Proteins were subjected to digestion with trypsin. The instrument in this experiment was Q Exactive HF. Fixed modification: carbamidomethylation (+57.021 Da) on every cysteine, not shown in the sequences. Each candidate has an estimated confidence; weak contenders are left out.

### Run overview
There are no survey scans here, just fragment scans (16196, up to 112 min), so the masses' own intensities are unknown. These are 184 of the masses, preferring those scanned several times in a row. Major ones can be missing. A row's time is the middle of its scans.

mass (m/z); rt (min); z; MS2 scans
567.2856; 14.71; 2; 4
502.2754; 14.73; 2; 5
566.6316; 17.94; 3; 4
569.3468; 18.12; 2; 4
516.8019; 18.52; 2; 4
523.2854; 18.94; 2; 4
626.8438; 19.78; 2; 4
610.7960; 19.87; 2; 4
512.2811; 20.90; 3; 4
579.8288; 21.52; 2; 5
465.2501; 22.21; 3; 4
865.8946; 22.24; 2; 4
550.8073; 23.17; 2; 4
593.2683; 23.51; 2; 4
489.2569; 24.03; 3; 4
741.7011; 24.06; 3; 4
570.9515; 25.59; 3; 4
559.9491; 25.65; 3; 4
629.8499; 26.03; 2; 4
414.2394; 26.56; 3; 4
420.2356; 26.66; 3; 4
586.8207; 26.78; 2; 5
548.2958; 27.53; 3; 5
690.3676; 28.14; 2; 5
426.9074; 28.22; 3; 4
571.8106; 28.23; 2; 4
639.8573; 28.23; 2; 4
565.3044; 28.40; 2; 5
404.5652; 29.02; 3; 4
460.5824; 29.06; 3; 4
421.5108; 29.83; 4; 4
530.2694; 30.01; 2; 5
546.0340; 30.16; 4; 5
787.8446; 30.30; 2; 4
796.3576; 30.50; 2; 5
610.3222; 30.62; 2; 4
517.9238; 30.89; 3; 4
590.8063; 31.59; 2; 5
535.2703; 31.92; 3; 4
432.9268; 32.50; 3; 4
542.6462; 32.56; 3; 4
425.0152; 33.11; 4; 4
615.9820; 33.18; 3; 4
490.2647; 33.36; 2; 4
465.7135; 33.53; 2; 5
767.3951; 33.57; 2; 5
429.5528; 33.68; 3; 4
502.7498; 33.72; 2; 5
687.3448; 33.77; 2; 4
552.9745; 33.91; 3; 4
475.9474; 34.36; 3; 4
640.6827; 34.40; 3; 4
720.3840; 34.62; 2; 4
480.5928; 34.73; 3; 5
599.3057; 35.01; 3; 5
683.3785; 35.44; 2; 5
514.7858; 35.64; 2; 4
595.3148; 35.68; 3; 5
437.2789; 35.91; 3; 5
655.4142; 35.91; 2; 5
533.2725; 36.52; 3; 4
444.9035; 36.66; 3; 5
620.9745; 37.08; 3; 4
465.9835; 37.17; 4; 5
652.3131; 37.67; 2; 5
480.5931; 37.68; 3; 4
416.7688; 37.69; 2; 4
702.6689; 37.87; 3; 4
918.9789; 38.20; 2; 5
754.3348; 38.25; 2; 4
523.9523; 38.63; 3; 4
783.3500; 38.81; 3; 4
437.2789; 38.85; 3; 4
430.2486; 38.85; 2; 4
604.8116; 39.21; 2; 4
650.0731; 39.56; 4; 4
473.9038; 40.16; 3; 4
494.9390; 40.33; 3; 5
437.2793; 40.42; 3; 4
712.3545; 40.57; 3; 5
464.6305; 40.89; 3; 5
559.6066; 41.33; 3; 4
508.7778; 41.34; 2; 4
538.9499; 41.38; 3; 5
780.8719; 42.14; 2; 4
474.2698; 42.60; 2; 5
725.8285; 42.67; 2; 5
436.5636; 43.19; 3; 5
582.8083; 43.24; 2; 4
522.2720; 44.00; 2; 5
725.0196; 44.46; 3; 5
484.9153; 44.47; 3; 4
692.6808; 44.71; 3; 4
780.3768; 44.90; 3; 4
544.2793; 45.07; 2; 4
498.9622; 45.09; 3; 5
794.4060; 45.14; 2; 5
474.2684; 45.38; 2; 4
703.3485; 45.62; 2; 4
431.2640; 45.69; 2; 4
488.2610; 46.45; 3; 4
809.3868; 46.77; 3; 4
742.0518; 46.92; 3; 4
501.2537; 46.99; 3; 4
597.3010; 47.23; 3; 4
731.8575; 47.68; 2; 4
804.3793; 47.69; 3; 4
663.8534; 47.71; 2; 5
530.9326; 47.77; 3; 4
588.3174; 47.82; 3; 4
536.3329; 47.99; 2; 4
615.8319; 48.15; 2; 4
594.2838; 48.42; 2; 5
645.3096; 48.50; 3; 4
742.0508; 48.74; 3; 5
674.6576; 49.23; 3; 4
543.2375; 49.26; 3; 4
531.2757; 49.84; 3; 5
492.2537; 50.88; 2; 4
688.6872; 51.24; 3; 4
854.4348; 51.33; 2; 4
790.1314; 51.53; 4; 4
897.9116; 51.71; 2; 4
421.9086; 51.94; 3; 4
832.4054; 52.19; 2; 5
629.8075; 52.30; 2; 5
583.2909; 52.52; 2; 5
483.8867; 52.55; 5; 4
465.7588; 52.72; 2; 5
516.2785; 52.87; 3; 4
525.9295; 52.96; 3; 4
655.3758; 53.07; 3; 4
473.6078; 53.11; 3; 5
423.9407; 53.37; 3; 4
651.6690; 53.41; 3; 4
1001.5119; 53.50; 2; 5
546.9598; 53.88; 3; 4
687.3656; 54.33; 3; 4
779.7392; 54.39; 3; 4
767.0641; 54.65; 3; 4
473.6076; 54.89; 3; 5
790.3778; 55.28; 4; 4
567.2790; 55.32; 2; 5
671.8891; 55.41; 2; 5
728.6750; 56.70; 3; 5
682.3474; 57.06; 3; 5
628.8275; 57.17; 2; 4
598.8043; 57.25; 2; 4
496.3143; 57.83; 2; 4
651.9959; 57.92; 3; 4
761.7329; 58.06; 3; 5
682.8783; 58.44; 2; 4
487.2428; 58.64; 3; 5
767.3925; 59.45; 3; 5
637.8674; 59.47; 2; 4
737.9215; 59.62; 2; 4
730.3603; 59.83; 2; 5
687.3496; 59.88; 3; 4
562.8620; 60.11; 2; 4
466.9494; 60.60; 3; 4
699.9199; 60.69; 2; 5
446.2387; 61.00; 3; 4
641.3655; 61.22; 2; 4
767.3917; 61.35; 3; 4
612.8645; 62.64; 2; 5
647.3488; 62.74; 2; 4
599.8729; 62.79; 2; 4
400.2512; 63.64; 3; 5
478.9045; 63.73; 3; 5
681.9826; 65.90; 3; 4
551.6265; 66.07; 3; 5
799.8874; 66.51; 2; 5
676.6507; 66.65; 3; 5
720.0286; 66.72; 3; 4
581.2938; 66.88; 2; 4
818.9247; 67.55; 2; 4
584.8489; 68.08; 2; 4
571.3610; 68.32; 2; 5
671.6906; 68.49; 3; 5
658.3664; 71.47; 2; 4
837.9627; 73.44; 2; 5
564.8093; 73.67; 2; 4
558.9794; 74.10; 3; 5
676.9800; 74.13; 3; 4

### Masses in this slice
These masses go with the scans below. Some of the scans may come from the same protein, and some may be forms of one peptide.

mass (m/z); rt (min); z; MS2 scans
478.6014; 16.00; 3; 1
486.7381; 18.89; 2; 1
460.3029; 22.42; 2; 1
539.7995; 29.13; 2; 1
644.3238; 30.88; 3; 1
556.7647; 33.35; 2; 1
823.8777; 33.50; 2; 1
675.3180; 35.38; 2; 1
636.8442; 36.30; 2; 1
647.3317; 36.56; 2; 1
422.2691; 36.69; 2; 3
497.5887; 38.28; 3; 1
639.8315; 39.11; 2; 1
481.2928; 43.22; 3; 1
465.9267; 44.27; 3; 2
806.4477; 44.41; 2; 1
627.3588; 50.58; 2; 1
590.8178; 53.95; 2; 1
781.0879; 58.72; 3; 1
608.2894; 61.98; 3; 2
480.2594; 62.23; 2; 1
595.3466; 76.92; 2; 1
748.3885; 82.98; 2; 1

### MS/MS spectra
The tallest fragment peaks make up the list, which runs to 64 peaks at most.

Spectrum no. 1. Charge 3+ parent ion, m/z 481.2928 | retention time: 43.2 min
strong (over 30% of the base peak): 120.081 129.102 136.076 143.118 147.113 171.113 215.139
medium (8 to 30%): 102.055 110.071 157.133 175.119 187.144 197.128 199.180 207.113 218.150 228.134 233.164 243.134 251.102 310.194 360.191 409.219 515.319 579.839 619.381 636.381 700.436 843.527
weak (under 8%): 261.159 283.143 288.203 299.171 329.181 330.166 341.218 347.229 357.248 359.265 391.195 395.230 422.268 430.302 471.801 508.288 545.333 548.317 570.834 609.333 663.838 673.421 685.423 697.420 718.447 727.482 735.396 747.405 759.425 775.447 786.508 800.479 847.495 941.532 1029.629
Labelled peaks: 147.113 y1; 218.150 y2; 430.302 y4; 545.333 y5; 673.421 y6; 786.508 y7; 843.527 y8; 422.268 y8^2+; 471.801 y9^2+; 1029.629 y10; 515.319 y10^2+; 579.839 y11^2+; 636.381 y12^2+; 171.113 b2; 129.102 y1-18; 570.834 y11-18^2+; 395.230 b4-18; 143.118 a2; 330.166 internal LES; 102.055 E immonium
Best candidate: AVLESVGIKDVLAK
Confidence: 0.99

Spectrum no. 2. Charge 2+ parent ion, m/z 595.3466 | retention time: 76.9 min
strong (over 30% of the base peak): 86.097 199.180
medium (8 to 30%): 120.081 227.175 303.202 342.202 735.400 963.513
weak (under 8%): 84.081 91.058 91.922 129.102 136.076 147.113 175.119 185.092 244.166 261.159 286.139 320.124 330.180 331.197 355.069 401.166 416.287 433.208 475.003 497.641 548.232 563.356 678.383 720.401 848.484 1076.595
Labelled peaks: 147.113 y1; 303.202 y3; 416.287 y4; 563.356 y5; 678.383 y6; 735.400 y7; 848.484 y8; 963.513 y9; 1076.595 y10; 227.175 b2; 342.202 b3; 129.102 y1-18; 199.180 a2; 261.159 internal FI; 286.139 internal DLG; 320.124 internal GDF; 401.166 internal DLGD; 433.208 internal LGDF; 84.081 K-17 immonium; 86.097 L/I immonium; 120.081 F immonium
Best candidate: LLDLGDFIGVK
Confidence: 0.50
Other contenders: LLDIGDFIGVK [0.50]
Mass alone cannot separate the I and L versions.

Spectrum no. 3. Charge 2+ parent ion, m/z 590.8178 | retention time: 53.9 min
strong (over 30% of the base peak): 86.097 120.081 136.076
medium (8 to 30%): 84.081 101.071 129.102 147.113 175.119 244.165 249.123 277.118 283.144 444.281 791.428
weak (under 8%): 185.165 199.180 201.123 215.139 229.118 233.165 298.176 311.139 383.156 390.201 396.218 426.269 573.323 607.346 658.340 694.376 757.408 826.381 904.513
Labelled peaks: 147.113 y1; 444.281 y4; 607.346 y5; 694.376 y6; 791.428 y7; 396.218 y7^2+; 904.513 y8; 277.118 b2; 390.201 b3; 129.102 y1-18; 426.269 y4-18; 249.123 a2; 201.123 internal SL; 298.176 internal LPS; 84.081 K-17 immonium; 86.097 L/I immonium; 120.081 F immonium; 136.076 Y immonium
Best candidate: FELPSYPSLK
Confidence: 0.99

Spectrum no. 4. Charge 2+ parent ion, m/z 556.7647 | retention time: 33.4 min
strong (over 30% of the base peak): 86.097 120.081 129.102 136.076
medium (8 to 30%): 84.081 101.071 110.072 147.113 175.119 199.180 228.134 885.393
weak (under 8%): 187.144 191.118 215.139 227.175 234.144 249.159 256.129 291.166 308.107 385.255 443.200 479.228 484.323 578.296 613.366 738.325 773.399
Labelled peaks: 147.113 y1; 234.144 y2; 291.166 y3; 479.228 y5; 578.296 y6; 738.325 y7; 885.393 y8; 443.200 y8^2+; 228.134 b3; 129.102 y1-18; 101.071 a2; 84.081 K-17 immonium; 120.081 F immonium
Best candidate: AGVFCVGMGSK
Confidence: 0.99

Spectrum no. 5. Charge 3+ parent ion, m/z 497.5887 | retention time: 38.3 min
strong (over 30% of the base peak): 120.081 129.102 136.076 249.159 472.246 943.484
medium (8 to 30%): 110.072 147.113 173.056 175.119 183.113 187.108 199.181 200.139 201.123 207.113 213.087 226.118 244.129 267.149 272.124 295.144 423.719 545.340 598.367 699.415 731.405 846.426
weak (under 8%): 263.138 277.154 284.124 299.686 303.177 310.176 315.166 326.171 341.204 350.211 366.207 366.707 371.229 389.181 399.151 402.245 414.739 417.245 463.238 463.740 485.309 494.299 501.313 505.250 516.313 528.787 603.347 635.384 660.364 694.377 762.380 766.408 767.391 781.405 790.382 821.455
Labelled peaks: 175.119 y1; 417.245 y3; 545.340 y4; 660.364 y5; 731.405 y6; 366.207 y6^2+; 846.426 y7; 423.719 y7^2+; 943.484 y8; 472.246 y8^2+; 528.787 y9^2+; 173.056 b2; 272.124 b3; 463.238 y8-18^2+; 244.129 a3; 213.087 internal PD; 249.159 internal YI-28; 263.138 internal VY; 277.154 internal YI; 284.124 internal PDA; 315.166 internal ADK; 326.171 internal IPD; 371.229 internal KLE; 399.151 internal PDAD; 136.076 Y immonium; 463.740 y8-18^2+ isotope
Best candidate: DGVYIPDADKLER
Confidence: 0.99

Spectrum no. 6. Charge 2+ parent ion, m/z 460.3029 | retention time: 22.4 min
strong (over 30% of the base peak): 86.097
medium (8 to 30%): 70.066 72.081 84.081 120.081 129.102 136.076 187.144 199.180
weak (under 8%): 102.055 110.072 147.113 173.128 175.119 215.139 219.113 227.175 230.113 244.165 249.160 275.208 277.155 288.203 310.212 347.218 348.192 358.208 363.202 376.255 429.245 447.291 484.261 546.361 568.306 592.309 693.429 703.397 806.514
Labelled peaks: 147.113 y1; 275.208 y2; 376.255 y3; 447.291 y4; 546.361 y5; 693.429 y6; 347.218 y6^2+; 806.514 y7; 227.175 b2; 129.102 y1-18; 199.180 a2; 72.081 V immonium; 84.081 K-17 immonium; 86.097 L/I immonium; 120.081 F immonium
Best candidate: ILFVATKK
Confidence: 0.98

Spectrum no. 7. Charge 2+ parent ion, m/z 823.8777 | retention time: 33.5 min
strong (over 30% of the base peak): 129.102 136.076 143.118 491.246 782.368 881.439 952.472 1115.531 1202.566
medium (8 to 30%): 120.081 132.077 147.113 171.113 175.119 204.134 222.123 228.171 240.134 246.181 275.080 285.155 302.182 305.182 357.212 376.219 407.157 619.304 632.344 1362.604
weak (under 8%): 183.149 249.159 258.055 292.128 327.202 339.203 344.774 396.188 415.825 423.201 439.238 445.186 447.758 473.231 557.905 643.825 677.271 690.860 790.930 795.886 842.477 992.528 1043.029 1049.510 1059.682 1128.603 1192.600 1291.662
Labelled peaks: 147.113 y1; 204.134 y2; 305.182 y3; 376.219 y4; 491.246 y5; 619.304 y6; 782.368 y7; 881.439 y8; 952.472 y9; 1115.531 y10; 1202.566 y11; 1362.604 y12; 171.113 b2; 285.155 b3; 445.186 b4; 129.102 y1-18; 473.231 y5-18; 677.271 b6-18; 143.118 a2; 275.080 internal NC; 292.128 internal YQ; 407.157 internal YQD; 136.076 Y immonium
Best candidate: GLNCSYAVYQDATGK
Confidence: 0.99

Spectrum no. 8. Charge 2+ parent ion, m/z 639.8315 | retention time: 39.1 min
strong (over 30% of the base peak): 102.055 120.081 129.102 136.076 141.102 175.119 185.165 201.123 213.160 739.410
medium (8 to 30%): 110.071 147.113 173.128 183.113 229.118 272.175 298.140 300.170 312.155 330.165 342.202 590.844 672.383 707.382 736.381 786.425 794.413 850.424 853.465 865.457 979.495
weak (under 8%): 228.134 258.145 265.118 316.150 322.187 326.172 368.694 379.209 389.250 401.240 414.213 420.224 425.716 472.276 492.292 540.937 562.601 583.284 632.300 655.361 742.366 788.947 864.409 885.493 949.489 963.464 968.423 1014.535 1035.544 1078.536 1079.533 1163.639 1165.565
Labelled peaks: 175.119 y1; 322.187 y2; 379.209 y3; 492.292 y4; 736.381 y6; 368.694 y6^2+; 850.424 y7; 425.716 y7^2+; 949.489 y8; 1078.536 y9; 1165.565 y10; 583.284 y10^2+; 201.123 b2; 330.165 b3; 672.383 y6-64; 786.425 y7-64; 885.493 y8-64; 1014.535 y9-64; 183.113 b2-18; 312.155 b3-18; 173.128 a2; 298.140 internal SEV-18; 316.150 internal SEV; 102.055 E immonium; 120.081 F immonium; 1079.533 y9 isotope
Best candidate: LSEVNPM(ox)LGFR
Confidence: 0.99

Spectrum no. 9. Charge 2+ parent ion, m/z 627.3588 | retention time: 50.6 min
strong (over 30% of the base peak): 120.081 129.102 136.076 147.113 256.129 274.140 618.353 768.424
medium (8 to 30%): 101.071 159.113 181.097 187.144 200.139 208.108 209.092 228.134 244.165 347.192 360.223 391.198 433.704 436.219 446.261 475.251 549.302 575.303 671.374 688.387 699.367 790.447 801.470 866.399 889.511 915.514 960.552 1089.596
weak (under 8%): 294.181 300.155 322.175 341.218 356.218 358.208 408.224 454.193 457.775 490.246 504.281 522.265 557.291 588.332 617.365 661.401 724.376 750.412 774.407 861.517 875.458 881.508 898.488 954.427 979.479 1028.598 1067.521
Labelled peaks: 147.113 y1; 347.192 y3; 446.261 y4; 575.303 y5; 688.387 y6; 801.470 y7; 915.514 y8; 1028.598 y9; 129.102 y1-18; 557.291 y5-18; 898.488 y8-17; 208.108 b2-18; 209.092 b2-17; 322.175 b3-17; 436.219 b4-17; 549.302 b5-17; 661.401 b6-18; 790.447 b7-18; 889.511 b8-18; 960.552 b9-18; 1089.596 b10-18; 101.071 a1; 618.353 prec-18^2+; 300.155 internal EVA; 341.218 internal LNL; 356.218 internal LLE
Best candidate: QPLNLLEVAEK
Confidence: 0.99

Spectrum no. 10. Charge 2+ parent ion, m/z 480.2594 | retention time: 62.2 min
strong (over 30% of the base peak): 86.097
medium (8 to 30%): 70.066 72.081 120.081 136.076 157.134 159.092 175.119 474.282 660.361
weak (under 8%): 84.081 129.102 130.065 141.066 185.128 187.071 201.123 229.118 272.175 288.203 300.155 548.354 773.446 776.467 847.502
Labelled peaks: 175.119 y1; 288.203 y2; 474.282 y3; 660.361 y4; 773.446 y5; 187.071 b2; 300.155 b3; 201.123 internal DI-28; 229.118 internal DI; 86.097 L/I immonium; 159.092 W immonium
Best candidate: ADIWWLR
Confidence: 0.99

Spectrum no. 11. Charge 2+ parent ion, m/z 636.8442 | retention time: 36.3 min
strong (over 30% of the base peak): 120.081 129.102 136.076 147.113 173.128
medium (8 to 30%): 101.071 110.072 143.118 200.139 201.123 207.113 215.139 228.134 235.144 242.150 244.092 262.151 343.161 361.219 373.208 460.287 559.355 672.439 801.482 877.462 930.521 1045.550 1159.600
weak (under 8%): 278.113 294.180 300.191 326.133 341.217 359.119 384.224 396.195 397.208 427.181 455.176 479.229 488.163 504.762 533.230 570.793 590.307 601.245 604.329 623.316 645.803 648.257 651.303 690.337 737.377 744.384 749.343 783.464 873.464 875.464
Labelled peaks: 262.151 y2; 361.219 y3; 460.287 y4; 559.355 y5; 672.439 y6; 801.482 y7; 930.521 y8; 1045.550 y9; 1159.600 y10; 228.134 b2; 343.161 b3; 601.245 b5; 783.464 y7-18; 326.133 b3-17; 455.176 b4-17; 200.139 a2; 359.119 internal NDE; 488.163 internal NDEE
Best candidate: INDEELVVVSR
Confidence: 0.99

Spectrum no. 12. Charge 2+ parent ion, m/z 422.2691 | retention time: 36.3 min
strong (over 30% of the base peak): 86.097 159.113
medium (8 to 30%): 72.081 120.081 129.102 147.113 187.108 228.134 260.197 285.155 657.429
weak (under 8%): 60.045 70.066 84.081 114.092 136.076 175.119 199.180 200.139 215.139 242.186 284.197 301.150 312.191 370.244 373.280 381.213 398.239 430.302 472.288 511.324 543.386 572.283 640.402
Labelled peaks: 147.113 y1; 260.197 y2; 373.280 y3; 430.302 y4; 543.386 y5; 657.429 y6; 187.108 b2; 301.150 b3; 129.102 y1-18; 242.186 y2-18; 640.402 y6-17; 60.045 a1; 159.113 a2; 200.139 internal NL-28; 228.134 internal NL; 284.197 internal LGI; 285.155 internal NLG; 398.239 internal NLGI; 72.081 V immonium; 84.081 K-17 immonium; 86.097 L/I immonium
Best candidate: SVNLGILK
Confidence: 0.99

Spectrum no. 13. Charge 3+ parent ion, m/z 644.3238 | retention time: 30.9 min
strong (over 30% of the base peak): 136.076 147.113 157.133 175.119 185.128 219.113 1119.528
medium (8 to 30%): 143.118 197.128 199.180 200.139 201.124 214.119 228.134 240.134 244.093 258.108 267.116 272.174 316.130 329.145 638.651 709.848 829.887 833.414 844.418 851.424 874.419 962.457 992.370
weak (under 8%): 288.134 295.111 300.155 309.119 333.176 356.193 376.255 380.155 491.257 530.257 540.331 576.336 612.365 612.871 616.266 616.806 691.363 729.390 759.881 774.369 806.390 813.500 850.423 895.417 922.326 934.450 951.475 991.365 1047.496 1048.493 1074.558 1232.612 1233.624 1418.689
Labelled peaks: 147.113 y1; 376.255 y3; 576.336 y5; 691.363 y6; 806.390 y7; 934.450 y8; 1048.493 y9; 1119.528 y10; 1232.612 y11; 616.806 y11^2+; 1418.689 y12; 709.848 y12^2+; 774.369 y13^2+; 185.128 b2; 829.887 y14-17^2+; 157.133 a2; 638.651 prec-17^3+; 329.145 internal AQE; 1233.624 y11 isotope
Best candidate: ALAQEWIANQDDAEKTK
Confidence: 0.99

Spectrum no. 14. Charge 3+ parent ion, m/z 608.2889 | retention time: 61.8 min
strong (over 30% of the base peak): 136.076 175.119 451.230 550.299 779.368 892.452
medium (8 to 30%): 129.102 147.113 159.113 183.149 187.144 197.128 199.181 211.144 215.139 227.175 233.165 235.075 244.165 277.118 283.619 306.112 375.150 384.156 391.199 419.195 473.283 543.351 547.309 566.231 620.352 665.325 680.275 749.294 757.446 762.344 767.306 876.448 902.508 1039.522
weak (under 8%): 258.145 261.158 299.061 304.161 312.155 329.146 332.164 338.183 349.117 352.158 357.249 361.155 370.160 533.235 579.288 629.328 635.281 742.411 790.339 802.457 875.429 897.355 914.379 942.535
Labelled peaks: 175.119 y1; 304.161 y2; 451.230 y3; 306.112 b3; 419.195 b4; 566.231 b5; 680.275 b6; 767.306 b7; 914.379 b8; 749.294 b7-18; 897.355 b8-17; 391.199 a4
Best candidate: SMSIM(ox)NSFINDIFER with an M+3 precursor
Confidence: 0.95

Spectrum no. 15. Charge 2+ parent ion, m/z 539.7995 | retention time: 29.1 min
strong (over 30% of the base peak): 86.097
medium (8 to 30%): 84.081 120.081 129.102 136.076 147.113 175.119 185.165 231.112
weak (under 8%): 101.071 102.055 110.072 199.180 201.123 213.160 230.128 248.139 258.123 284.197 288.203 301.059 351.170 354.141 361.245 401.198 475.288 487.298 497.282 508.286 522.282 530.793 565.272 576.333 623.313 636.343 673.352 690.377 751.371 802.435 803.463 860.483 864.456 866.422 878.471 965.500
Labelled peaks: 175.119 y1; 288.203 y2; 487.298 y4; 878.471 y7; 965.500 y8; 201.123 b2; 530.793 prec-18^2+; 86.097 L/I immonium; 101.071 Q immonium; 102.055 E immonium; 136.076 Y immonium
Best candidate: ISEYVAQLR
Confidence: 0.65

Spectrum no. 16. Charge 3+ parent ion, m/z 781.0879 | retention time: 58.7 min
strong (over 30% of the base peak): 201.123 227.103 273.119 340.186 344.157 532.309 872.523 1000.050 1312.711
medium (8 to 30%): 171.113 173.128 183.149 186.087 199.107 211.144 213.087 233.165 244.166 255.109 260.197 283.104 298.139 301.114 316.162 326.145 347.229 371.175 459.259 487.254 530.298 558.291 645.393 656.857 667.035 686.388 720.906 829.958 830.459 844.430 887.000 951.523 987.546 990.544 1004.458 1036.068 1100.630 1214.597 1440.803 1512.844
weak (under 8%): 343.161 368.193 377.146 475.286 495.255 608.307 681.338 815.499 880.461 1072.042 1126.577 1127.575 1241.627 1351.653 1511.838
Labelled peaks: 260.197 y2; 347.229 y3; 475.286 y5; 532.309 y6; 645.393 y7; 815.499 y9; 872.523 y10; 987.546 y11; 1100.630 y12; 1312.711 y14; 656.857 y14^2+; 1440.803 y15; 720.906 y15^2+; 1511.838 y16; 829.958 y17^2+; 273.119 b3; 344.157 b4; 201.123 y4-17^2+; 990.544 y20-18^2+; 255.109 b3-18; 326.145 b4-18; 316.162 a4; 171.113 internal GL; 186.087 internal NA; 199.107 internal PE-28; 213.087 internal PD; 227.103 internal PE; 298.139 internal APE; 340.186 internal PEL; 343.161 internal IDGG; 487.254 internal PELF; 558.291 internal PELFA; 686.388 internal PELFAK; 830.459 y17^2+ isotope; 1512.844 y16 isotope
Best candidate: ASNAPELFAKPDIDGGLIGGASLK
Confidence: 0.99

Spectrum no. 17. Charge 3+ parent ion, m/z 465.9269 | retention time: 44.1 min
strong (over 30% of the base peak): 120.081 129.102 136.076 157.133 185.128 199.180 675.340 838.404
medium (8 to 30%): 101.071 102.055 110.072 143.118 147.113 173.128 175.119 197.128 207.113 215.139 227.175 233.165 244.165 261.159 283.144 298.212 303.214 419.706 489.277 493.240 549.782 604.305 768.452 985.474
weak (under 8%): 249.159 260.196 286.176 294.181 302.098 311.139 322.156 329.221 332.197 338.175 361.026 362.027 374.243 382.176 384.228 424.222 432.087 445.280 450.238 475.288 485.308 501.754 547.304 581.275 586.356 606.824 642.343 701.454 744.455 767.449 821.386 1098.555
Labelled peaks: 175.119 y1; 303.214 y2; 489.277 y4; 604.305 y5; 675.340 y6; 338.175 y6^2+; 838.404 y7; 419.706 y7^2+; 985.474 y8; 493.240 y8^2+; 1098.555 y9; 549.782 y9^2+; 185.128 b2; 298.212 b3; 157.133 a2; 199.180 internal LL-28; 227.175 internal LL; 233.165 internal LF-28; 261.159 internal LF; 283.144 internal FY-28; 302.098 internal DGE; 311.139 internal FY; 374.243 internal LLF; 382.176 internal FYA; 424.222 internal LFY; 445.280 internal ALLF; 102.055 E immonium; 120.081 F immonium; 136.076 Y immonium
Best candidate: IALLFYADGEKR
Confidence: 0.99

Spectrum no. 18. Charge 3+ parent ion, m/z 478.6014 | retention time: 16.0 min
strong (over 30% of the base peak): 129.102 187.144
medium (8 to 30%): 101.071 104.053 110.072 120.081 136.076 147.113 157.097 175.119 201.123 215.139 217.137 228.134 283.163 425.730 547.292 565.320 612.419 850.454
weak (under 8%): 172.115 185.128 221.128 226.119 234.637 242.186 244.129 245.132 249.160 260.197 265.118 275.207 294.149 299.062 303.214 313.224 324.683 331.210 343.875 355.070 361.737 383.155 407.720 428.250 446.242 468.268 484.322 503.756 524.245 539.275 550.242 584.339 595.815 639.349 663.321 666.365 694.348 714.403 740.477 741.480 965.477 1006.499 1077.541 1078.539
Labelled peaks: 175.119 y1; 331.210 y3; 468.268 y4; 234.637 y4^2+; 565.320 y5; 283.163 y5^2+; 666.365 y6; 850.454 y8; 425.730 y8^2+; 965.477 y9; 547.292 y10^2+; 639.349 y12^2+; 157.097 b2; 228.134 b3; 584.339 b6; 324.683 y6-18^2+; 129.102 a2; 185.128 internal AI; 242.186 internal IK; 244.129 internal KD; 313.224 internal AIK; 428.250 internal AIKD; 110.072 H immonium
Best candidate: GVAIKDPSTPHGVR
Confidence: 0.99

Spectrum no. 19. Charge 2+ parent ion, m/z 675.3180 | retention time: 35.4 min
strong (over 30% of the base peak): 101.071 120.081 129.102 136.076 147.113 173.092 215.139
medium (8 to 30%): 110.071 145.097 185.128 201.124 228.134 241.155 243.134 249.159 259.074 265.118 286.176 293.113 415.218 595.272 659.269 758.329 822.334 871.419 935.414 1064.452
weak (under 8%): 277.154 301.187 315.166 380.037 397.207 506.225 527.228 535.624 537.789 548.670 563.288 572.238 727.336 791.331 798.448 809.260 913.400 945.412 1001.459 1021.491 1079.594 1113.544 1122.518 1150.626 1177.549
Labelled peaks: 147.113 y1; 572.238 y4; 659.269 y5; 822.334 y6; 935.414 y7; 1064.452 y8; 1177.549 y9; 173.092 b2; 286.176 b3; 415.218 b4; 129.102 y1-18; 595.272 y5-64; 758.329 y6-64; 871.419 y7-64; 1113.544 y9-64; 397.207 b4-18; 145.097 a2; 136.076 Y immonium
Best candidate: TAIEIYSDYM(ox)K
Confidence: 0.99

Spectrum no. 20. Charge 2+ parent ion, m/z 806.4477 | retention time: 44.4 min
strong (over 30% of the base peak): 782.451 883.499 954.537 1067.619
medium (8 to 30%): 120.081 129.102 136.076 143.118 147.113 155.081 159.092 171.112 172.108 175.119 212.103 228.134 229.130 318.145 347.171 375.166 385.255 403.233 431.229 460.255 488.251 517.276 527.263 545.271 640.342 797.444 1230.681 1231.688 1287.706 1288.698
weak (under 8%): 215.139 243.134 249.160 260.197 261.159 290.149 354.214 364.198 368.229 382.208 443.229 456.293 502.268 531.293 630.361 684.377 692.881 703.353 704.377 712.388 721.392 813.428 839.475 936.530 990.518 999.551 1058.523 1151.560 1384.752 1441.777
Labelled peaks: 175.119 y1; 385.255 y3; 456.293 y4; 782.451 y7; 883.499 y8; 954.537 y9; 1067.619 y10; 1230.681 y11; 1287.706 y12; 1384.752 y13; 692.881 y13^2+; 1441.777 y14; 721.392 y14^2+; 171.112 b2; 228.134 b3; 382.208 b5; 545.271 b6; 368.229 y3-17; 936.530 y9-18; 712.388 y14-18^2+; 364.198 b5-18; 527.263 b6-18; 640.342 b7-18; 143.118 a2; 354.214 a5; 517.276 a6; 797.444 prec-18^2+; 155.081 internal GP; 212.103 internal GPG; 318.145 internal PGY; 375.166 internal GPGY; 431.229 internal PGYI; 502.268 internal PGYIA; 136.076 Y immonium; 1231.688 y11 isotope
Best candidate: GIGPGYIATPQTAPLR
Confidence: 0.99

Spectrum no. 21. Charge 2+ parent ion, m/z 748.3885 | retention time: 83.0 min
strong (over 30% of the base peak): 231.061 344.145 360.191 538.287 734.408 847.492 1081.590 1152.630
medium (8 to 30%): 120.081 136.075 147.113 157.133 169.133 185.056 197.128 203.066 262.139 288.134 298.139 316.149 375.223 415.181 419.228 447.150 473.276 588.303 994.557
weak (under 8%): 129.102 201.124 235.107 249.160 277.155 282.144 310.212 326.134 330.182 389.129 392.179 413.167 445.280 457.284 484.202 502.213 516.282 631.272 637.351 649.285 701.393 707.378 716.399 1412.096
Labelled peaks: 147.113 y1; 262.139 y2; 375.223 y3; 538.287 y4; 637.351 y5; 734.408 y6; 847.492 y7; 994.557 y8; 1081.590 y9; 1152.630 y10; 231.061 b2; 344.145 b3; 415.181 b4; 502.213 b5; 649.285 b6; 129.102 y1-18; 716.399 y6-18; 326.134 b3-18; 484.202 b5-18; 631.272 b6-18; 203.066 a2; 316.149 a3; 169.133 internal PV-28; 197.128 internal PV; 235.107 internal SF; 249.160 internal YL-28; 277.155 internal YL; 310.212 internal LPV; 360.191 internal PVY; 392.179 internal YLD; 419.228 internal IASF; 457.284 internal FLPV; 473.276 internal LPVY; 588.303 internal PVYLD; 120.081 F immonium; 136.075 Y immonium
Best candidate: DDIASFLPVYLDK
Confidence: 0.99

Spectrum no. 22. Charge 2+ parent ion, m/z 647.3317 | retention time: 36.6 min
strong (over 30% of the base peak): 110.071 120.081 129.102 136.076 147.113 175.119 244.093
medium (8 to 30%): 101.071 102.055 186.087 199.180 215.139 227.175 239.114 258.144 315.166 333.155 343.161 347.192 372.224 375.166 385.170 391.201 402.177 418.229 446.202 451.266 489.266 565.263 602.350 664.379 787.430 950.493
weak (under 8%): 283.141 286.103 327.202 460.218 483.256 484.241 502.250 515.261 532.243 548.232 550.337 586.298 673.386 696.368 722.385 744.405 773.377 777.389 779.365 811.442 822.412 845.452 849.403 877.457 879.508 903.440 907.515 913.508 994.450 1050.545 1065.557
Labelled peaks: 147.113 y1; 347.192 y3; 418.229 y4; 489.266 y5; 602.350 y6; 673.386 y7; 787.430 y8; 950.493 y9; 244.093 b3; 343.161 b4; 129.102 y1-18; 101.071 a2; 315.166 a4; 327.202 internal ALAA; 102.055 E immonium; 136.076 Y immonium
Best candidate: AGDVYNALAAEAK with an M+1 precursor
Confidence: 0.98

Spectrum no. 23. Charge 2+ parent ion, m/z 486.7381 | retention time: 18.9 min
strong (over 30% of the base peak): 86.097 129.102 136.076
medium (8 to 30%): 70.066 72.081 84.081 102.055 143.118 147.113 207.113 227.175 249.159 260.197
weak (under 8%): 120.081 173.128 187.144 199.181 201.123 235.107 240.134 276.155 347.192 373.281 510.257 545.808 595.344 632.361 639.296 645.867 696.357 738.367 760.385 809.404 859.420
Labelled peaks: 147.113 y1; 276.155 y2; 347.192 y3; 510.257 y4; 639.296 y5; 738.367 y6; 809.404 y7; 235.107 b2; 129.102 y1-18; 207.113 a2; 72.081 V immonium; 84.081 K-17 immonium; 102.055 E immonium; 136.076 Y immonium
Best candidate: YAVEYAEK
Confidence: 0.99

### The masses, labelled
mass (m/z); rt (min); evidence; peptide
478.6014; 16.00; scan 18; GVAIKDPSTPHGVR
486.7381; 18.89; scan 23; YAVEYAEK
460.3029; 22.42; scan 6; ILFVATKK
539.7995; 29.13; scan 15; ISEYVAQLR (uncertain)
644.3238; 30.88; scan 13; ALAQEWIANQDDAEKTK
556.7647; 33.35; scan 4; AGVFCVGMGSK
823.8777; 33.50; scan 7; GLNCSYAVYQDATGK
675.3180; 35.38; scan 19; TAIEIYSDYM(ox)K
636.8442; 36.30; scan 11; INDEELVVVSR
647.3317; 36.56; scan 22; AGDVYNALAAEAK with an M+1 precursor
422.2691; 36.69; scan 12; SVNLGILK
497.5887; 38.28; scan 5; DGVYIPDADKLER
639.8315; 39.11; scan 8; LSEVNPM(ox)LGFR
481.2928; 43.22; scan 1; AVLESVGIKDVLAK
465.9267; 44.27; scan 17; IALLFYADGEKR
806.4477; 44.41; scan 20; GIGPGYIATPQTAPLR
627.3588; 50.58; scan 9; QPLNLLEVAEK
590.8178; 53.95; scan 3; FELPSYPSLK
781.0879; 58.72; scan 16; ASNAPELFAKPDIDGGLIGGASLK
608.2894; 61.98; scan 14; SMSIM(ox)NSFINDIFER with an M+3 precursor
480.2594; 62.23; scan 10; ADIWWLR
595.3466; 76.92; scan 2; LLDLGDFIGVK (I or L uncertain)
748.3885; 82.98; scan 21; DDIASFLPVYLDK